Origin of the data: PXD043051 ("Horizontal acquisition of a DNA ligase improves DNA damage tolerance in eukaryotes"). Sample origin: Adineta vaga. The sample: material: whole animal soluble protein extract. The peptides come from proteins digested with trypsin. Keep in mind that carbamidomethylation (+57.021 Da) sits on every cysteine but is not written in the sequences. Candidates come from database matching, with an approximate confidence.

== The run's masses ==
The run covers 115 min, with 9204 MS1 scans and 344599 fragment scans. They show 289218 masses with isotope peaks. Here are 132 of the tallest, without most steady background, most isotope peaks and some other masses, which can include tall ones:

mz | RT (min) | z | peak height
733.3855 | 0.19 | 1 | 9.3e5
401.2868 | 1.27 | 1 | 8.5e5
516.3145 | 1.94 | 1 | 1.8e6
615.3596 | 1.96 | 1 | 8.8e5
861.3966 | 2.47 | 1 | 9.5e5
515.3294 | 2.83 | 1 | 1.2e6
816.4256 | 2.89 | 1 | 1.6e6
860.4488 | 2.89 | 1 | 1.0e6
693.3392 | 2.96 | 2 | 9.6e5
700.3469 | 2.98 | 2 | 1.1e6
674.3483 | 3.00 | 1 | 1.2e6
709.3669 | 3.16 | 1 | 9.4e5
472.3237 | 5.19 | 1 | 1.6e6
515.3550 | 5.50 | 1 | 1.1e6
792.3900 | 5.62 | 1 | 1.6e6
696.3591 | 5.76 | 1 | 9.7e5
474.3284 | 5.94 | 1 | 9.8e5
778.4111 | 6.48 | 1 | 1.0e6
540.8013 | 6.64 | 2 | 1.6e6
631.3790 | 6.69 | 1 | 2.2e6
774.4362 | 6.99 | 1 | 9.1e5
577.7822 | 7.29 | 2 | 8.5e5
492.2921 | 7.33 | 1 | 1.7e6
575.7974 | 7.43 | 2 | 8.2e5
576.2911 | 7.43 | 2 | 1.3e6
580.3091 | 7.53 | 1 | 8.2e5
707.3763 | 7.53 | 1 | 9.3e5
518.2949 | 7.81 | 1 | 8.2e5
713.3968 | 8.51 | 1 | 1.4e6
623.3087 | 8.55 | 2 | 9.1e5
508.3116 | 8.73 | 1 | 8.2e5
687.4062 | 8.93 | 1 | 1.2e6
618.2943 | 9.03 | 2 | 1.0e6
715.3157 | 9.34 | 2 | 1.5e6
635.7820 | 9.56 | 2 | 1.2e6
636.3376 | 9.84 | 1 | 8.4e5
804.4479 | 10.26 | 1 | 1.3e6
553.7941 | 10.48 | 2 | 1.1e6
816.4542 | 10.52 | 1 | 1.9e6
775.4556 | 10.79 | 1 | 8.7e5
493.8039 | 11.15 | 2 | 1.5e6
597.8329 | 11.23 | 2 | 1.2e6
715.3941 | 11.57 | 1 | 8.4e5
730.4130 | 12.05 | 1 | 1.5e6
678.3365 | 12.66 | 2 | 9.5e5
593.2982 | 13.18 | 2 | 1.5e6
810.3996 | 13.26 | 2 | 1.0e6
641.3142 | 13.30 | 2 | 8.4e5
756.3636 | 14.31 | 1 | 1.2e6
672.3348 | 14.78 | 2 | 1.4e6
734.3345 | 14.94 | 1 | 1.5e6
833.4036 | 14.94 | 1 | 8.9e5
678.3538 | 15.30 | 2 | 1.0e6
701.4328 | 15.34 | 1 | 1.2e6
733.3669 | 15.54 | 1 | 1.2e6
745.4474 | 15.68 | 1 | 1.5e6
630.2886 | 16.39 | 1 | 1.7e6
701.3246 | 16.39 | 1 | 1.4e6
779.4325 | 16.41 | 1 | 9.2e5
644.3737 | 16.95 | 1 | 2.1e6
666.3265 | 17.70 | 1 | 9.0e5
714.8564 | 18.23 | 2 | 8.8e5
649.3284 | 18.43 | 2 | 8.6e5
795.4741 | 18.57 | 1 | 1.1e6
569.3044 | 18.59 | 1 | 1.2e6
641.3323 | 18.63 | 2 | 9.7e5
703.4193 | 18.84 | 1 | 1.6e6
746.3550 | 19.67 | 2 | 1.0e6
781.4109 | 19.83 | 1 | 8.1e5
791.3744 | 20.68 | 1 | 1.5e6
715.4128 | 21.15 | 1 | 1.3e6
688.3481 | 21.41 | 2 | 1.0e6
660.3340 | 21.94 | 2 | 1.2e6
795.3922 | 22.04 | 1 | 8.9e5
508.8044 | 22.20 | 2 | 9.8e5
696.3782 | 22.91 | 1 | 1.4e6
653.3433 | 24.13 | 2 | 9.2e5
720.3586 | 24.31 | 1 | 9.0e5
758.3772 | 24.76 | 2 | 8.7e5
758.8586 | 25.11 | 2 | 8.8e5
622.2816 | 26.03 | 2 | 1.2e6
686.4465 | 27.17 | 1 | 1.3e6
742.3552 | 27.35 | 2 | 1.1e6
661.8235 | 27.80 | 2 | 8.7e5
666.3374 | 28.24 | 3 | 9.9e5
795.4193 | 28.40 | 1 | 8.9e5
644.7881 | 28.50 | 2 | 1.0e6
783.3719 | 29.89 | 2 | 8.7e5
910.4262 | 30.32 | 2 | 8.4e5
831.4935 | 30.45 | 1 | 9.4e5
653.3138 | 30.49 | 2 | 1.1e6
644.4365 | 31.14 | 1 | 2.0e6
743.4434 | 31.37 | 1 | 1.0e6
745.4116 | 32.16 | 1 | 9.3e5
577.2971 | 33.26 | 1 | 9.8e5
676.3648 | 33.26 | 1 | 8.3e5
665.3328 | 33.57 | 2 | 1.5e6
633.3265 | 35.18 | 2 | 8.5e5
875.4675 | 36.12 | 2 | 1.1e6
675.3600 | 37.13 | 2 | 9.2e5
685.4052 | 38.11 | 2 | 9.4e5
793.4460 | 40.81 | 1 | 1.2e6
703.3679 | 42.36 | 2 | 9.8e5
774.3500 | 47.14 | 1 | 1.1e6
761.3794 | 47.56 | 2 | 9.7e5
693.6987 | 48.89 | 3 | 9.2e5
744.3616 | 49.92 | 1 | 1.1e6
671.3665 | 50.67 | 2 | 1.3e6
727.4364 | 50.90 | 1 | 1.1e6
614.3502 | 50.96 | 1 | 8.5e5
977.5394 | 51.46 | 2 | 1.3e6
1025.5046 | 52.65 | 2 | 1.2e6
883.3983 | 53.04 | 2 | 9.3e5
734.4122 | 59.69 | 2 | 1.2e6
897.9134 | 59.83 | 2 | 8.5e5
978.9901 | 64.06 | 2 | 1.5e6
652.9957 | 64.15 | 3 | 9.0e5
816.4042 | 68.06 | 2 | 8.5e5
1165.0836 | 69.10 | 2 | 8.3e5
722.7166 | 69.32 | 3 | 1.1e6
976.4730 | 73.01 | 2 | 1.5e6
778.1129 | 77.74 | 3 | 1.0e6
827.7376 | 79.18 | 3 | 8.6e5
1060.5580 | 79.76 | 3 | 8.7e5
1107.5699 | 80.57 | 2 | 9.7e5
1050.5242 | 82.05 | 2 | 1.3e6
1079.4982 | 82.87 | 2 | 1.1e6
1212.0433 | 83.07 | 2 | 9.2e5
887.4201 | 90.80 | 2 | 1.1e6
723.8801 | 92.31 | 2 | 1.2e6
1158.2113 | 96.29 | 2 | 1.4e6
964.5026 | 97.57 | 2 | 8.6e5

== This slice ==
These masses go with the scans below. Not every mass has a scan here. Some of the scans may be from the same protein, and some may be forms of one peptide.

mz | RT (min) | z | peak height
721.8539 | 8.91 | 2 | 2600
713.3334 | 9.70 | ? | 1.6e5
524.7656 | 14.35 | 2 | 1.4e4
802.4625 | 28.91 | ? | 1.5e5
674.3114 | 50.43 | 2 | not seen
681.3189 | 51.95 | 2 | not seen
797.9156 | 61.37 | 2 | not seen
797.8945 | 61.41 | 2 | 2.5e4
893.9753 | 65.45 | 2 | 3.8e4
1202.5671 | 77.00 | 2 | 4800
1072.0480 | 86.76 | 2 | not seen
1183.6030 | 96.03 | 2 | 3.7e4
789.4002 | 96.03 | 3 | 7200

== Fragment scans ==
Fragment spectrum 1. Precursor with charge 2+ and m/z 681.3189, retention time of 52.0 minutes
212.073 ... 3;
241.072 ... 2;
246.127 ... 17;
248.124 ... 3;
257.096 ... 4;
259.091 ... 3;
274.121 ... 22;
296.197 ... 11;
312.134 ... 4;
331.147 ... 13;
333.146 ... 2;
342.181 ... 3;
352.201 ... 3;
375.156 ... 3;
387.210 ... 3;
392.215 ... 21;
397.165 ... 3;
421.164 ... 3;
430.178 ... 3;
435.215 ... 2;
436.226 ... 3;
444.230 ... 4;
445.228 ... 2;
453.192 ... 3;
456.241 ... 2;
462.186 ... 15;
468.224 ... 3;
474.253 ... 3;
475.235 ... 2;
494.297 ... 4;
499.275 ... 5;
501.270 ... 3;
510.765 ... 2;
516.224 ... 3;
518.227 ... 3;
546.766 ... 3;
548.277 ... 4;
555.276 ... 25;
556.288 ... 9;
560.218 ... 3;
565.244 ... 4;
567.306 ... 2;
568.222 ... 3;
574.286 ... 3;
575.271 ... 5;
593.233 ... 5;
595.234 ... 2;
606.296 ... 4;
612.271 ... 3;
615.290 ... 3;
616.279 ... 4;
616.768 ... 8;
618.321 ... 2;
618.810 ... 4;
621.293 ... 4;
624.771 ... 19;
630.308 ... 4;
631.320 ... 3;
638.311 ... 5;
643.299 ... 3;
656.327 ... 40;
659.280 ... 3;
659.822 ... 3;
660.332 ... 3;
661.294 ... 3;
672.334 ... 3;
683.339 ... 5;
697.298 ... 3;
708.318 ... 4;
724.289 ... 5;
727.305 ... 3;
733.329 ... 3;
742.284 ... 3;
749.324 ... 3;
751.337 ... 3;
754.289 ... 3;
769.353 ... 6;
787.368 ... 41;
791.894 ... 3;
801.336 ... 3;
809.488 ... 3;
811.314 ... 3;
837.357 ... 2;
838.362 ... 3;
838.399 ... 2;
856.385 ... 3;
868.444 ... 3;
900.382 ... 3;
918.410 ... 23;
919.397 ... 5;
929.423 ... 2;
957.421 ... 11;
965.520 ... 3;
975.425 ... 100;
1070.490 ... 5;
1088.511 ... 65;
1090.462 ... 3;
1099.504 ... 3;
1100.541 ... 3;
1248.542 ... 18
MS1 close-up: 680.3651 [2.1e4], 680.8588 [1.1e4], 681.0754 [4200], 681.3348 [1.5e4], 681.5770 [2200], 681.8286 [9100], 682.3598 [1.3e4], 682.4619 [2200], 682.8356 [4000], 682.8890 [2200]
Candidates: {"ICLGMMTYGTSK": "very strong, 99%"}
Protein: NADP-dependent oxidoreductase domain-containing protein (OKA104_LOCUS33577, A0A814P1V1, Adineta steineri)
Labelled peaks: 246.127 [a2], 274.121 [b2], 331.147 [CLG internal], 387.210 [b3], 392.215 [y4], 444.230 [b4], 462.186 [CLGM internal], 555.276 [y5], 575.271 [b5], 624.771 [y11^2+], 638.311 [y6-18], 656.327 [y6], 769.353 [y7-18], 787.368 [y7], 900.382 [y8-18], 918.410 [y8], 957.421 [y9-18], 975.425 [y9], 1070.490 [y10-18], 1088.511 [y10], 1248.542 [y11]

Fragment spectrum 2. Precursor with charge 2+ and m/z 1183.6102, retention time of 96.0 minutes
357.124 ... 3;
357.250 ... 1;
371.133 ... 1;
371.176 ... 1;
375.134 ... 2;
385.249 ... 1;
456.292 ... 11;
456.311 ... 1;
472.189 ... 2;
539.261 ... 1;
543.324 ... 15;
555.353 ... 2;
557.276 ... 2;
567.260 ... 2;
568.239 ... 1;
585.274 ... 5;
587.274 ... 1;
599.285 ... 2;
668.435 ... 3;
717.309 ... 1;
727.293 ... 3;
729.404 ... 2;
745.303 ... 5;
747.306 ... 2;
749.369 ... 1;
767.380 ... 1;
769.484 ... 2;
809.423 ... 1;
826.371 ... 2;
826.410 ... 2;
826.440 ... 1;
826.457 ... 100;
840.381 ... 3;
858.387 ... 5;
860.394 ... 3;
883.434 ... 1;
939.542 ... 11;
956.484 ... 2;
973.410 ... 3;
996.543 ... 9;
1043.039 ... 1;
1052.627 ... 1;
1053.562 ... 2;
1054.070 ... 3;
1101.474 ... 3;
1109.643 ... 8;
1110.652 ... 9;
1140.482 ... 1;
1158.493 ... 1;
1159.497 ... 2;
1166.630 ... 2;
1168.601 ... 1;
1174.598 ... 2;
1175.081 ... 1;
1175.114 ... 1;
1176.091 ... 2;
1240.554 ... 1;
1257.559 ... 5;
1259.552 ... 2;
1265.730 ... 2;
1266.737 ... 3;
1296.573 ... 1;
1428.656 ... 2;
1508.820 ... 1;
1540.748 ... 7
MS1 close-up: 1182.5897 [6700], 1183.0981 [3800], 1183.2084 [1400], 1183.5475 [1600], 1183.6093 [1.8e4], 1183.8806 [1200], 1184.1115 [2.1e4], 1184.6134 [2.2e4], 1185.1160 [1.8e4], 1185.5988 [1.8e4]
Candidates: {"EMNPLCLDQGVGLIPWSPLAR": "very strong, 99%"}
Protein: a variant or close relative of NADP-dependent oxidoreductase domain-containing protein (OKA104_LOCUS33577, A0A814P1V1, Adineta steineri)
Labelled peaks: 357.124 [b3-18], 371.176 [PLC internal], 375.134 [b3], 456.292 [y4], 472.189 [b4], 543.324 [y5], 557.276 [a5], 567.260 [b5-18], 568.239 [b5-17], 585.274 [b5], 599.285 [PLCLD internal], 717.309 [a6], 727.293 [b6-18], 729.404 [y6], 745.303 [b6], 809.423 [y7-17], 826.457 [y7], 840.381 [b7-18], 858.387 [b7], 939.542 [y8], 973.410 [b8], 996.543 [y18^2+], 1052.627 [y9], 1053.562 [y19^2+], 1054.070 [y19^2+ 13C], 1101.474 [b9], 1109.643 [y10], 1110.652 [y10 13C], 1140.482 [b10-18], 1158.493 [b10], 1159.497 [b10 13C], 1174.598 [p-18^2+], 1175.081 [p-17^2+], 1257.559 [b11], 1265.730 [y12], 1296.573 [b12-18], 1508.820 [y14], 1540.748 [b14]

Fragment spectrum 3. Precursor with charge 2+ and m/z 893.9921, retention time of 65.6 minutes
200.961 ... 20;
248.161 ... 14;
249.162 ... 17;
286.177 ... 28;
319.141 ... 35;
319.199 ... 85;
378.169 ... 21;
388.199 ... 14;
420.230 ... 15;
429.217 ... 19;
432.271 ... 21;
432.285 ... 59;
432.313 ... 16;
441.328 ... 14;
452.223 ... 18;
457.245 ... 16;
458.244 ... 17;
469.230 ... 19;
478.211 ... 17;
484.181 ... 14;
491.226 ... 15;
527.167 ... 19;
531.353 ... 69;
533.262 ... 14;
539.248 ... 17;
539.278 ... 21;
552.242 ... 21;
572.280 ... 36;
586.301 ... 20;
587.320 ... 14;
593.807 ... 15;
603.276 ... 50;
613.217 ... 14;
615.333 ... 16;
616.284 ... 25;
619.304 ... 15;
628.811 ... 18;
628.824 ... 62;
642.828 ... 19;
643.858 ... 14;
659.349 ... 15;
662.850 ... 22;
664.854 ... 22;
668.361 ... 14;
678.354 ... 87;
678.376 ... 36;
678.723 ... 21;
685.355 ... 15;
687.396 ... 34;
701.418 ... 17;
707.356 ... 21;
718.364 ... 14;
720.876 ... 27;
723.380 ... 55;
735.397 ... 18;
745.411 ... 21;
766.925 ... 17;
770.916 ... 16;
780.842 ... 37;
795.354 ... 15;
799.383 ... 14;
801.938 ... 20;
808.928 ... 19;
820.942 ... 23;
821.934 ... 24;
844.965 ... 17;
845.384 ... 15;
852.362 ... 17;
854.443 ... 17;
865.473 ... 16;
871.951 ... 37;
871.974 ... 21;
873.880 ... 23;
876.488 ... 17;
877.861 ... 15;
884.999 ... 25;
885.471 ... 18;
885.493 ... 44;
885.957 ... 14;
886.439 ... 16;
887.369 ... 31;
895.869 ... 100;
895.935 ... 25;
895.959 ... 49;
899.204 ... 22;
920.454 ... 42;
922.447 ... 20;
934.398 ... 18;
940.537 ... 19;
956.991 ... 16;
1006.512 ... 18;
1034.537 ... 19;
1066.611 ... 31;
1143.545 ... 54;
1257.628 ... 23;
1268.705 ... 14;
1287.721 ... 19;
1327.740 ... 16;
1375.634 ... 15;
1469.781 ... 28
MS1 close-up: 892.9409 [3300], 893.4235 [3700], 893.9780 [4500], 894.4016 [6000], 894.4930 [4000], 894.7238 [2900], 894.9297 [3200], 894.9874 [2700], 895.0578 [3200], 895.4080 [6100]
Candidates: {"ALNN[+0.9840]MAIREEIVLATK": "moderate, 65%", "ALN[+0.9840]NMAIREEIVLATK": "very weak, 30%"}
Protein: NADP-dependent oxidoreductase domain-containing protein (OKA104_LOCUS33577, A0A814P1V1, Adineta steineri)
Labelled peaks (best match): 248.161 [y2], 286.177 [LAT internal], 319.199 [y3], 432.285 [y4], 531.353 [y5], 572.280 [b10^2+], 616.284 [b6], 628.824 [b11^2+], 678.354 [b12^2+], 687.396 [y12^2+], 801.938 [y14^2+], 820.942 [b15^2+], 884.999 [p-18^2+], 885.471 [b8], 885.493 [y8-17], 1143.545 [b10]

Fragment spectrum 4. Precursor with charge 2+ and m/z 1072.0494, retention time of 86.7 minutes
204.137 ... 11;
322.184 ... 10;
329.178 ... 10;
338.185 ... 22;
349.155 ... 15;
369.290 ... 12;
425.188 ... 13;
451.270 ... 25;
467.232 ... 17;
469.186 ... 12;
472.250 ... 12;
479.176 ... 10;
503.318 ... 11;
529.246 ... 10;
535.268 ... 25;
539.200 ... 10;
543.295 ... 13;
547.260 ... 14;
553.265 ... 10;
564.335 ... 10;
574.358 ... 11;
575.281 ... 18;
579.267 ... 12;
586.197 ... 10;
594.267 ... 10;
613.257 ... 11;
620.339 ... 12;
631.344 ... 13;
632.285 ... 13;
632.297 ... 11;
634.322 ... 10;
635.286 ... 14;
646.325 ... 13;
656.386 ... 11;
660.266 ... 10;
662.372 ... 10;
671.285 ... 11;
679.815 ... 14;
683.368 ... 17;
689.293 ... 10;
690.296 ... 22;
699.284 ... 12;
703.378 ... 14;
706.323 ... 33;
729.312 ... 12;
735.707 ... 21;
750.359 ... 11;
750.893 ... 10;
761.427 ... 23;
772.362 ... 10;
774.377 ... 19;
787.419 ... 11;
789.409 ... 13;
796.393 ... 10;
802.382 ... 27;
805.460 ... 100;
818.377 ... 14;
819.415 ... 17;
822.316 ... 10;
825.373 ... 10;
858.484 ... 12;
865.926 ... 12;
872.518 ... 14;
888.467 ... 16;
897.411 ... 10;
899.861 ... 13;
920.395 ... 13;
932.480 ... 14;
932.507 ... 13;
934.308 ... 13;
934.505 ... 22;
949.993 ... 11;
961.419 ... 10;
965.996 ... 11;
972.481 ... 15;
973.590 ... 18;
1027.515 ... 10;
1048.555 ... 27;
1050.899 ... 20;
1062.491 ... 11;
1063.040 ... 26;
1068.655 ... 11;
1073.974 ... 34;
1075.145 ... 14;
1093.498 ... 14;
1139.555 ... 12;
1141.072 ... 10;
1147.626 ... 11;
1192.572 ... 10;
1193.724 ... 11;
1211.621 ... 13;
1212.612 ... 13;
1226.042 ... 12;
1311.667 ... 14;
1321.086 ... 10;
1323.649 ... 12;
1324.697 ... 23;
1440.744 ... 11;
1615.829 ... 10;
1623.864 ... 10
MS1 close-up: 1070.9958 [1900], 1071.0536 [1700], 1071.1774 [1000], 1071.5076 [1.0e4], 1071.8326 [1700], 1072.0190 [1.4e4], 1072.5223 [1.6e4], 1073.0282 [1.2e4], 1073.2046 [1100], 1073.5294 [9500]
Candidates: none found

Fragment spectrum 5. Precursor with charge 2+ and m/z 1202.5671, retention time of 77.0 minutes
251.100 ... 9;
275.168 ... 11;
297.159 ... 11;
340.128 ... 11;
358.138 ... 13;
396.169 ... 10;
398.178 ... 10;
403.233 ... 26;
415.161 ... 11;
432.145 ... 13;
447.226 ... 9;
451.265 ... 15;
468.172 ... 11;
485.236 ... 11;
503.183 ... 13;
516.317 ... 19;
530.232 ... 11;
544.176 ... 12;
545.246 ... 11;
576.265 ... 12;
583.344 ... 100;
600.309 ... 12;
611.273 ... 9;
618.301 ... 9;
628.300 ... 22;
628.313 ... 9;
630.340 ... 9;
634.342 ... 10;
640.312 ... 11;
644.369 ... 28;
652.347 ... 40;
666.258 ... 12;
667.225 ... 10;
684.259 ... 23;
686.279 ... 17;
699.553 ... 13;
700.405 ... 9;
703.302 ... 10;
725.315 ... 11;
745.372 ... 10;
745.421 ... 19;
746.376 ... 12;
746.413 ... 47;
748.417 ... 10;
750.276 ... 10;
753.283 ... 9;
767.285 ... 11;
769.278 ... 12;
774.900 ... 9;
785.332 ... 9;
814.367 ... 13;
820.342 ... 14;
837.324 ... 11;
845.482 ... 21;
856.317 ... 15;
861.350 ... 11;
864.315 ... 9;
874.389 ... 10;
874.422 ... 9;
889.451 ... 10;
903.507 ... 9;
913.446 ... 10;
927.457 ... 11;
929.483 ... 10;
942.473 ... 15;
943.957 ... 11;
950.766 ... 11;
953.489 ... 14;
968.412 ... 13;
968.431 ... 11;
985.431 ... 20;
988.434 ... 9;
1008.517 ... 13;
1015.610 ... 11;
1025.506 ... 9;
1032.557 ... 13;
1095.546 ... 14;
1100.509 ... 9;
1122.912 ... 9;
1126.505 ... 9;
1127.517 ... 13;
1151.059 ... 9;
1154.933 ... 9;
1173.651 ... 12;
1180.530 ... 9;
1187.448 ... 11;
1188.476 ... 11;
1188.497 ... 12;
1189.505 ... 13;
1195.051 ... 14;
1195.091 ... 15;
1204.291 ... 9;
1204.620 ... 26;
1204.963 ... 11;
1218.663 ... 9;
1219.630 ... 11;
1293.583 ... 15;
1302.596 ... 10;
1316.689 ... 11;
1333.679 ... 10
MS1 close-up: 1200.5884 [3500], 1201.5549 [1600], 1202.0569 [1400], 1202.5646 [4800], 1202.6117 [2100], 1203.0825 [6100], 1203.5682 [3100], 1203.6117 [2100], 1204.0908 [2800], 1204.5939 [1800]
Candidates: {"ASADYYNSISDPIDFTQIQQK": "strong, 90%"}
Protein: Uncharacterized protein (EDS130_LOCUS16131, A0A814IN35, Adineta ricciae)
Labelled peaks: 275.168 [y2], 403.233 [y3], 516.317 [y4], 644.369 [y5], 745.421 [y6], 968.412 [b9-17], 985.431 [b9]

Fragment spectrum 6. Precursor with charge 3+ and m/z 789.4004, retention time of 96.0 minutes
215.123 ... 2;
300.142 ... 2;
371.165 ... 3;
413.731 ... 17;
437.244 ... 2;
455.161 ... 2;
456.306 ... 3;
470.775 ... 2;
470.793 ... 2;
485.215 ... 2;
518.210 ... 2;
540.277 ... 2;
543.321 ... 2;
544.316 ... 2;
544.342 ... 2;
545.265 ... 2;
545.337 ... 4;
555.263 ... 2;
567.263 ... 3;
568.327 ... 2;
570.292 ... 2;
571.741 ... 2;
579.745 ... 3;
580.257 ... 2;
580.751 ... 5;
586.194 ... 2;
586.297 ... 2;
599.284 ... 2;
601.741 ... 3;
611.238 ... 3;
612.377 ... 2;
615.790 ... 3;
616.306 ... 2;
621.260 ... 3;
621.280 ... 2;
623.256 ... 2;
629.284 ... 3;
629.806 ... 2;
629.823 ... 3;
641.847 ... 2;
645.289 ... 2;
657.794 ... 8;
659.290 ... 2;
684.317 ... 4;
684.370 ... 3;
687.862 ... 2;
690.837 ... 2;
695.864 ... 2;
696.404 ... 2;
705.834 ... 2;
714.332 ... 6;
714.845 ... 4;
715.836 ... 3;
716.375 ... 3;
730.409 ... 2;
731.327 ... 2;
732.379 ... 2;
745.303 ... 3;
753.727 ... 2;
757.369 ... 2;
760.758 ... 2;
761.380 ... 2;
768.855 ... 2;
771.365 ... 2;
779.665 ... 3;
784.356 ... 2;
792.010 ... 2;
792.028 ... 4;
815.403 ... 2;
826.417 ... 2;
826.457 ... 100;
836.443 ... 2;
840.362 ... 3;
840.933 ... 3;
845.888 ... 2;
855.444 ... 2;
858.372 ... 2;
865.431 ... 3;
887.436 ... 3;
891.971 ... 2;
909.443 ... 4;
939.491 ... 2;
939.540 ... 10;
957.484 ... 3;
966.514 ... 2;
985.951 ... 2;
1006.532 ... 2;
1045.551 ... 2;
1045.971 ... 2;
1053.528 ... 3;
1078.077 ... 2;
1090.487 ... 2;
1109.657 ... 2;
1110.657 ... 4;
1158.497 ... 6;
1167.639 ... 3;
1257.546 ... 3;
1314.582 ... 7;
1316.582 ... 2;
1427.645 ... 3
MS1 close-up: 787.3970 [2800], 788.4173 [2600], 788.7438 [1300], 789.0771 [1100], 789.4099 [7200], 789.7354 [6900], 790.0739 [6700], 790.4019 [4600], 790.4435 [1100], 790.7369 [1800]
The same neutral mass as scan 2, in a different charge state and at about the same time. Recurring here: scan 2's b6, b7, b10, b11, y5, y7, y8 and y10.
Candidates: {"EMNPLCLDQGVGLIPWSPLAR": "strong, 90%"}
Protein: a variant or close relative of NADP-dependent oxidoreductase domain-containing protein (OKA104_LOCUS33577, A0A814P1V1, Adineta steineri)
Labelled peaks: 413.731 [y7^2+], 455.161 [b4-17], 485.215 [NPLC internal], 543.321 [y5], 567.263 [b5-18], 599.284 [PLCLD internal], 745.303 [b6], 826.457 [y7], 840.362 [b7-18], 858.372 [b7], 939.491 [y17-17^2+], 939.540 [y8], 1109.657 [y10], 1158.497 [b10], 1257.546 [b11], 1314.582 [b12], 1427.645 [b13]

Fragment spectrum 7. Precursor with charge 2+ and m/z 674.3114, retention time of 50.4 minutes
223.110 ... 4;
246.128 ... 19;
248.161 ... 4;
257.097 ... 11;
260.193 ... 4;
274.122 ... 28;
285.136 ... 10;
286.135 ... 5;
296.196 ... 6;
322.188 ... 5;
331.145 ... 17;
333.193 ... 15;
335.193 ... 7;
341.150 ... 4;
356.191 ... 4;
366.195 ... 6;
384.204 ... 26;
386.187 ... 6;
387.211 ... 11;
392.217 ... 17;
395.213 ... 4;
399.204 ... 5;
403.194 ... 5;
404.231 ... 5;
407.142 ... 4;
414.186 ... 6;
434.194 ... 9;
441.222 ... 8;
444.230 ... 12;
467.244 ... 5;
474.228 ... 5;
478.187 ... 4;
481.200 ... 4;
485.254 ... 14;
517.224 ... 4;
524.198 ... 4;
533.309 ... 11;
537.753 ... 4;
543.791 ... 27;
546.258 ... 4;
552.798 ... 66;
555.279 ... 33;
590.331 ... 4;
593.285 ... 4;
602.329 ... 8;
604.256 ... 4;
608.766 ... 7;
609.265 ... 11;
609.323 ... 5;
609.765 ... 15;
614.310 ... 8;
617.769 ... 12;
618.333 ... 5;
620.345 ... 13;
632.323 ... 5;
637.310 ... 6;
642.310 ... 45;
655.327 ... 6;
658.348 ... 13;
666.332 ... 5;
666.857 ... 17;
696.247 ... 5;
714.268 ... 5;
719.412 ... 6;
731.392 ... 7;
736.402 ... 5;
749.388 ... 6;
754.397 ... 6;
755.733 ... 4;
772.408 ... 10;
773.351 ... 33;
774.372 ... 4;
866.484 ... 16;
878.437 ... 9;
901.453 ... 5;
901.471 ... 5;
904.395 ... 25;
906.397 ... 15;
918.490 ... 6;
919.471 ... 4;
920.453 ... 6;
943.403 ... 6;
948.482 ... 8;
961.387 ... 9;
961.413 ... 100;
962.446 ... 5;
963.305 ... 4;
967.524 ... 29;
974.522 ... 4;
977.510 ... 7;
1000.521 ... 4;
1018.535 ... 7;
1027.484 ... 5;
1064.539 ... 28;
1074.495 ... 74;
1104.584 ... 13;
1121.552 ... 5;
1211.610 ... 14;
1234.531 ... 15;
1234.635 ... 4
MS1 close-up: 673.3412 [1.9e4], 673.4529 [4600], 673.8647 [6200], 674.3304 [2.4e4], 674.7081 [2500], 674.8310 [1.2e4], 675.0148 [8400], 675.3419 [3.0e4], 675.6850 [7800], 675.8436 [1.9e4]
Candidates: {"ICLGMMTYGSSK": "very strong, 99%"}
Protein: a variant or close relative of NADP-dependent oxidoreductase domain-containing protein (OKA104_LOCUS33577, A0A814P1V1, Adineta steineri)
Labelled peaks: 246.128 [a2], 274.122 [b2], 331.145 [CLG internal], 387.211 [b3], 444.230 [b4], 537.753 [y10^2+], 608.766 [y11-18^2+], 617.769 [y11^2+], 642.310 [y6], 773.351 [y7], 904.395 [y8], 943.403 [y9-18], 961.413 [y9], 1074.495 [y10], 1234.531 [y11]
Likely also present: HFSVEGQLEFR [z=2] - 285.136 [b2], 322.188 [y2], 878.437 [y7], 977.510 [y8], 1027.484 [b9], 1064.539 [y9], 1211.610 [y10]

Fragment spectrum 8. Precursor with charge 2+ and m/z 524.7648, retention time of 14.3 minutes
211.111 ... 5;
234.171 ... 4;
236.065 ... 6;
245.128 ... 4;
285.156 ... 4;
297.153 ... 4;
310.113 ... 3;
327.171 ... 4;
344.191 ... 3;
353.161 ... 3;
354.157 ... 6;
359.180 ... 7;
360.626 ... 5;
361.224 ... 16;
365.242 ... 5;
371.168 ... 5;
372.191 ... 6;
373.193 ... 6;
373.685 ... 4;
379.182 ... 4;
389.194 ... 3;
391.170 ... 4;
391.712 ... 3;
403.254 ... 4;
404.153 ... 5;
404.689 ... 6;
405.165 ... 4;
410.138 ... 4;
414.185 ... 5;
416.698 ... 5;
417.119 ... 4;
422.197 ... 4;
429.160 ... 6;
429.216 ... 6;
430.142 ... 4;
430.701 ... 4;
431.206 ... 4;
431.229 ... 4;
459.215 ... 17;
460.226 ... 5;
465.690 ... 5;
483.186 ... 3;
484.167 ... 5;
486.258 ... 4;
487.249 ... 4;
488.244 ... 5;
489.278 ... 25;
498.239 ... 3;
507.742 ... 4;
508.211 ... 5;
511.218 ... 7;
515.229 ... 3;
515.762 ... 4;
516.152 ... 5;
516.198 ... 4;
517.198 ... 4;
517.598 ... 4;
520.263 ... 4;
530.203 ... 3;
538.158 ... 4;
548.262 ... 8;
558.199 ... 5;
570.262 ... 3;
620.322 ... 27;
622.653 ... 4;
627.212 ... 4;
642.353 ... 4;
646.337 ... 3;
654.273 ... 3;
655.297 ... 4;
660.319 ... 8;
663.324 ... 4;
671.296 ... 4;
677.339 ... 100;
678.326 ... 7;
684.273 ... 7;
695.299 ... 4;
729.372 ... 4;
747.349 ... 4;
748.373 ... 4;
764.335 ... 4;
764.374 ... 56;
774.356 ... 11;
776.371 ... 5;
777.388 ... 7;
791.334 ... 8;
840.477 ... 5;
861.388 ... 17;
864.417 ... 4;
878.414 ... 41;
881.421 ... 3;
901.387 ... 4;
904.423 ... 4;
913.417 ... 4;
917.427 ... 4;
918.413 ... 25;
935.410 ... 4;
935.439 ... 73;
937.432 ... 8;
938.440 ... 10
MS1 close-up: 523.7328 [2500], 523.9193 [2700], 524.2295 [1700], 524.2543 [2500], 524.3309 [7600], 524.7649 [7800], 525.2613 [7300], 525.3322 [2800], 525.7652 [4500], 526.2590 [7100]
Candidates: {"LGNSGMQVSR": "very strong, 99%"}
Protein: NADP-dependent oxidoreductase domain-containing protein (OKA104_LOCUS33577, A0A814P1V1, Adineta steineri)
Labelled peaks: 245.128 [y2-17], 285.156 [b3], 344.191 [y3-17], 361.224 [y3], 372.191 [b4], 373.685 [y7-18^2+], 429.216 [b5], 430.701 [y8-18^2+], 431.206 [y8-17^2+], 459.215 [y9-18^2+], 489.278 [y4], 515.762 [p-18^2+], 620.322 [y5], 660.319 [y6-17], 677.339 [y6], 747.349 [y7-17], 764.374 [y7], 861.388 [y8-17], 878.414 [y8], 917.427 [y9-18], 918.413 [y9-17], 935.439 [y9]

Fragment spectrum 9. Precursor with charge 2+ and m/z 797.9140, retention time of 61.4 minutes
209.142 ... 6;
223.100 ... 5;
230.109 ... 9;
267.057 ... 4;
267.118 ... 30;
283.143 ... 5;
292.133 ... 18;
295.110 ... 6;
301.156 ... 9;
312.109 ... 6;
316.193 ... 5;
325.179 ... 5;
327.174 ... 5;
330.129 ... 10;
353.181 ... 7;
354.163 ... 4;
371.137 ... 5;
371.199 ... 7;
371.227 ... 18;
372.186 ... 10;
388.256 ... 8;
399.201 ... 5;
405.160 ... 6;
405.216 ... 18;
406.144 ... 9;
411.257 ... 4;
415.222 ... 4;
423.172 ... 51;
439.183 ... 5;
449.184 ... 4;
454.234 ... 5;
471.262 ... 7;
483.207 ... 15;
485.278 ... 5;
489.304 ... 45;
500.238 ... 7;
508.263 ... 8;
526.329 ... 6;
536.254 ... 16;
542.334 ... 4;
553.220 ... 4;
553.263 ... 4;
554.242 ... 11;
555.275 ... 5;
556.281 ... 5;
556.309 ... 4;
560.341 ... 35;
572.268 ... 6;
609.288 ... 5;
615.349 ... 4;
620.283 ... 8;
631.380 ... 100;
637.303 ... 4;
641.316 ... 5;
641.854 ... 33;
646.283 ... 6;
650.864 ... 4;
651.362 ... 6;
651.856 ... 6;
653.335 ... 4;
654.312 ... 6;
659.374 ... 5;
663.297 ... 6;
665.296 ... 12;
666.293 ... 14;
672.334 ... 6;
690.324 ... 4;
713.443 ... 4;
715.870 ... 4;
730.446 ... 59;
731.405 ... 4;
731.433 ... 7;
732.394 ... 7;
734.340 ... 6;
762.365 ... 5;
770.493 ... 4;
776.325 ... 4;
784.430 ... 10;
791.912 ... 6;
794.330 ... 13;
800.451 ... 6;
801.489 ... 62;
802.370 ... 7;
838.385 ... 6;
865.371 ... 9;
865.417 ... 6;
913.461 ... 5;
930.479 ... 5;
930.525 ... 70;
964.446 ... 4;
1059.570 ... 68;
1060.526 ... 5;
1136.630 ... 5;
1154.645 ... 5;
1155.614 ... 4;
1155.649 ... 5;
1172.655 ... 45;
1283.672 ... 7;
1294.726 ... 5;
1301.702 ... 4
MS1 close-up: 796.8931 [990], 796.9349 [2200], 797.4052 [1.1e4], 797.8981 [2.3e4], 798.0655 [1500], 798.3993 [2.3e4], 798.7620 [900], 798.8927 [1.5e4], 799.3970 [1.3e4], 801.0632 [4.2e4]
Candidates: {"MYQLEEAVAATQIK": "very strong, 99%"}
Protein: a variant or close relative of NADP-dependent oxidoreductase domain-containing protein (OKA104_LOCUS33577, A0A814P1V1, Adineta steineri)
Labelled peaks: 267.118 [a2], 295.110 [b2], 330.129 [EEA internal], 371.227 [y3-17], 372.186 [AATQ internal], 388.256 [y3], 405.160 [b3-18], 405.216 [YQL internal], 406.144 [b3-17], 423.172 [b3], 489.304 [y4], 500.238 [QLEE internal], 508.263 [a4], 536.254 [b4], 542.334 [y5-18], 560.341 [y5], 631.380 [y6], 637.303 [a5], 641.854 [y12-18^2+], 650.864 [y12^2+], 651.362 [y12^2+ 13C], 665.296 [b5], 730.446 [y7], 732.394 [y13^2+], 776.325 [b6-18], 794.330 [b6], 801.489 [y8], 865.371 [b7], 930.525 [y9], 964.446 [b8], 1059.570 [y10], 1154.645 [y11-18], 1155.614 [y11-17], 1155.649 [y11-18 13C], 1172.655 [y11], 1283.672 [y12-17]

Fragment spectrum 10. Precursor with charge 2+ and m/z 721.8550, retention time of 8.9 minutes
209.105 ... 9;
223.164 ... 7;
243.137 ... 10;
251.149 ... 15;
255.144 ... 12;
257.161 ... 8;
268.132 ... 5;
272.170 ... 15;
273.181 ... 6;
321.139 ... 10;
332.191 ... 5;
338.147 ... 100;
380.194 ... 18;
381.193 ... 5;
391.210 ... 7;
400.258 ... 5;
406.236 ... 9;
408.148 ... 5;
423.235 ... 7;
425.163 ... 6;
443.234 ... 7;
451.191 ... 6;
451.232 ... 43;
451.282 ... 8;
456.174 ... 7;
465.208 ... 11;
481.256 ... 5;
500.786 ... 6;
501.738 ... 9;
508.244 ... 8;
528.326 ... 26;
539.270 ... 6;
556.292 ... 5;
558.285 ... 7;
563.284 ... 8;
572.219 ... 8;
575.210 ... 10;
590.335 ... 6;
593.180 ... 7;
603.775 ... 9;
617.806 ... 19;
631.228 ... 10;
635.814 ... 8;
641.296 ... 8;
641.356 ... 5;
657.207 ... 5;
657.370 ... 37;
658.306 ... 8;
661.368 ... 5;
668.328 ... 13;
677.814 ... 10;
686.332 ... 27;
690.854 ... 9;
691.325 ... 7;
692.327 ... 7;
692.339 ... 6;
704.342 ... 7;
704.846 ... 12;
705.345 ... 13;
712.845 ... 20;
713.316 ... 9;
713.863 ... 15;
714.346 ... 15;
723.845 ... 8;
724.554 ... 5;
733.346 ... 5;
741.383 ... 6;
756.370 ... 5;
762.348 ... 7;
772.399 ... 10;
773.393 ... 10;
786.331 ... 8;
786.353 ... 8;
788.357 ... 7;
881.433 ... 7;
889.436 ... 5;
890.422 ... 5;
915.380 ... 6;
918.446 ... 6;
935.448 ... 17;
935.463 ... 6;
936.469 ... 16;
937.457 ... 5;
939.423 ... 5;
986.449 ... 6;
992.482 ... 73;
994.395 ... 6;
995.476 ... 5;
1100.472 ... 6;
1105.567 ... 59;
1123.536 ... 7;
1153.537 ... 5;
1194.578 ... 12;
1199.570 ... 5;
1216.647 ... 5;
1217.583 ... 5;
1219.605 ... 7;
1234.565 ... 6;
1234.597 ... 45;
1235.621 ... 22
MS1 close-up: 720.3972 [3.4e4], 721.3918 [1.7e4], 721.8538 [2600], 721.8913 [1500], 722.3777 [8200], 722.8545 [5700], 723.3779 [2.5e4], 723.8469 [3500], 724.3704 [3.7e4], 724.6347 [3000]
Candidates: {"AHELGYDEQKPR": "very strong, 99%"}
Protein: Uncharacterized protein (EDS130_LOCUS16131, A0A814IN35, Adineta ricciae)
Labelled peaks: 209.105 [b2], 243.137 [EL internal], 255.144 [y2-17], 257.161 [QK internal], 272.170 [y2], 338.147 [b3], 380.194 [HEL internal], 423.235 [a4], 451.232 [b4], 508.244 [b5], 528.326 [y4], 617.806 [y10^2+], 657.370 [y5], 677.814 [y11-17^2+], 686.332 [y11^2+], 712.845 [p-18^2+], 772.399 [y6], 786.331 [b7], 915.380 [b8], 918.446 [y7-17], 935.463 [y7], 992.482 [y8], 1105.567 [y9], 1153.537 [b10-18], 1217.583 [y10-17], 1234.597 [y10]

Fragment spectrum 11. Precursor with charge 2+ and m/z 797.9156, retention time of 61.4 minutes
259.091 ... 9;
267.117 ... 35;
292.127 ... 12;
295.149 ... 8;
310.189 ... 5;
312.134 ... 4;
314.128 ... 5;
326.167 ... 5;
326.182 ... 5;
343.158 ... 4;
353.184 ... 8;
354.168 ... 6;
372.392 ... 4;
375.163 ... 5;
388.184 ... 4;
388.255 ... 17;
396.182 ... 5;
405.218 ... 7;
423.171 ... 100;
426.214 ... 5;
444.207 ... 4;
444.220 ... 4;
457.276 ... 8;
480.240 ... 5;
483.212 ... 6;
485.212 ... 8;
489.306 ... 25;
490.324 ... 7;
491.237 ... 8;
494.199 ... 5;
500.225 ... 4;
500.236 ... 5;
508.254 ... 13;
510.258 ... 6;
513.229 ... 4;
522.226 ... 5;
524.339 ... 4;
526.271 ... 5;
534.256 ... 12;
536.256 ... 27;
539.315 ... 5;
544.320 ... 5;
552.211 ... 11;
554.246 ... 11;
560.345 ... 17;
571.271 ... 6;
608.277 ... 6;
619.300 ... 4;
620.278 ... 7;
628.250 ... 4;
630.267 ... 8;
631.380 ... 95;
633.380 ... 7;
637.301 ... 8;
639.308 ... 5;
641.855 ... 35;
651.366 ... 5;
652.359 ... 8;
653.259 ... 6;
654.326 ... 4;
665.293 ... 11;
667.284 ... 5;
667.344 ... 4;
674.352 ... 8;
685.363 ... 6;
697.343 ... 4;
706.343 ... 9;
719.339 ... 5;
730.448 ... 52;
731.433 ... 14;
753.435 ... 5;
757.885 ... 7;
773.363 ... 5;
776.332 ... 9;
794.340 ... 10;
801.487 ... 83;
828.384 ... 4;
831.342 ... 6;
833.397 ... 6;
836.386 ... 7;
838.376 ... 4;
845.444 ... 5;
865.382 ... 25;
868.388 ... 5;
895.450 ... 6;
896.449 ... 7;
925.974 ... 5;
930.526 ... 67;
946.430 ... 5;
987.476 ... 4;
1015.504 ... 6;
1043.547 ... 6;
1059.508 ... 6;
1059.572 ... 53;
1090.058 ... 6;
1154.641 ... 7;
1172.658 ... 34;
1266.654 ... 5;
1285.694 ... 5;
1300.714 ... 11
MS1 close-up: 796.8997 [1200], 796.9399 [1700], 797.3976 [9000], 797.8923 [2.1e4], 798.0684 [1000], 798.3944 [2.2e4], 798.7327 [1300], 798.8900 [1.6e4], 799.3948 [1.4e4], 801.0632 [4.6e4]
Same precursor as scan 9 and at about the same time. Recurring here: that scan's y4, y5, y6, y7, y8, y9, y10 and y11.
Candidates: {"MYQLEEAVAATQIK": "very strong, 99%"}
Protein: a variant or close relative of NADP-dependent oxidoreductase domain-containing protein (OKA104_LOCUS33577, A0A814P1V1, Adineta steineri)
Labelled peaks: 259.091 [EE internal], 267.117 [a2], 388.255 [y3], 423.171 [b3], 489.306 [y4], 500.236 [QLEE internal], 534.256 [YQLE internal], 536.256 [b4], 560.345 [y5], 631.380 [y6], 637.301 [a5], 641.855 [y12-18^2+], 665.293 [b5], 730.448 [y7], 776.332 [b6-18], 794.340 [b6], 801.487 [y8], 865.382 [b7], 930.526 [y9], 946.430 [b8-18], 1059.572 [y10], 1154.641 [y11-18], 1172.658 [y11], 1300.714 [y12]

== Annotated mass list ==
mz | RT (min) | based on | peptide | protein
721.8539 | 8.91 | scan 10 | AHELGYDEQKPR | Uncharacterized protein (A0A814IN35)
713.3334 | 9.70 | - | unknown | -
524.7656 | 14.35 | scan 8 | LGNSGMQVSR | NADP-dependent oxidoreductase domain-containing protein (A0A814P1V1)
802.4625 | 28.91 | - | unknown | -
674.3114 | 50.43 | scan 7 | ICLGMMTYGSSK | a variant or close relative of NADP-dependent oxidoreductase domain-containing protein (A0A814P1V1)
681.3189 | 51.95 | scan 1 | ICLGMMTYGTSK | NADP-dependent oxidoreductase domain-containing protein (A0A814P1V1)
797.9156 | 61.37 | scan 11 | MYQLEEAVAATQIK | a variant or close relative of NADP-dependent oxidoreductase domain-containing protein (A0A814P1V1)
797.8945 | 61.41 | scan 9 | MYQLEEAVAATQIK | a variant or close relative of NADP-dependent oxidoreductase domain-containing protein (A0A814P1V1)
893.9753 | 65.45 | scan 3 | ALNN[+0.9840]MAIREEIVLATK (site uncertain) | NADP-dependent oxidoreductase domain-containing protein (A0A814P1V1)
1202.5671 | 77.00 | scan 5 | ASADYYNSISDPIDFTQIQQK | Uncharacterized protein (A0A814IN35)
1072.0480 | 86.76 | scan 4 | unknown | -
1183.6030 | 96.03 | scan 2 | EMNPLCLDQGVGLIPWSPLAR | a variant or close relative of NADP-dependent oxidoreductase domain-containing protein (A0A814P1V1)
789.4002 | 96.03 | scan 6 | EMNPLCLDQGVGLIPWSPLAR | a variant or close relative of NADP-dependent oxidoreductase domain-containing protein (A0A814P1V1)

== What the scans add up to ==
- Scans 1, 2, 3, 6, 7, 8, 9 and 11: 6 peptides of NADP-dependent oxidoreductase domain-containing protein (OKA104_LOCUS33577, A0A814P1V1, Adineta steineri) or of its close relatives.
- Scans 5 and 10: 2 peptides of Uncharacterized protein (EDS130_LOCUS16131, A0A814IN35, Adineta ricciae). These scans cover residues 63-83 and 398-409 of its 1495 residues.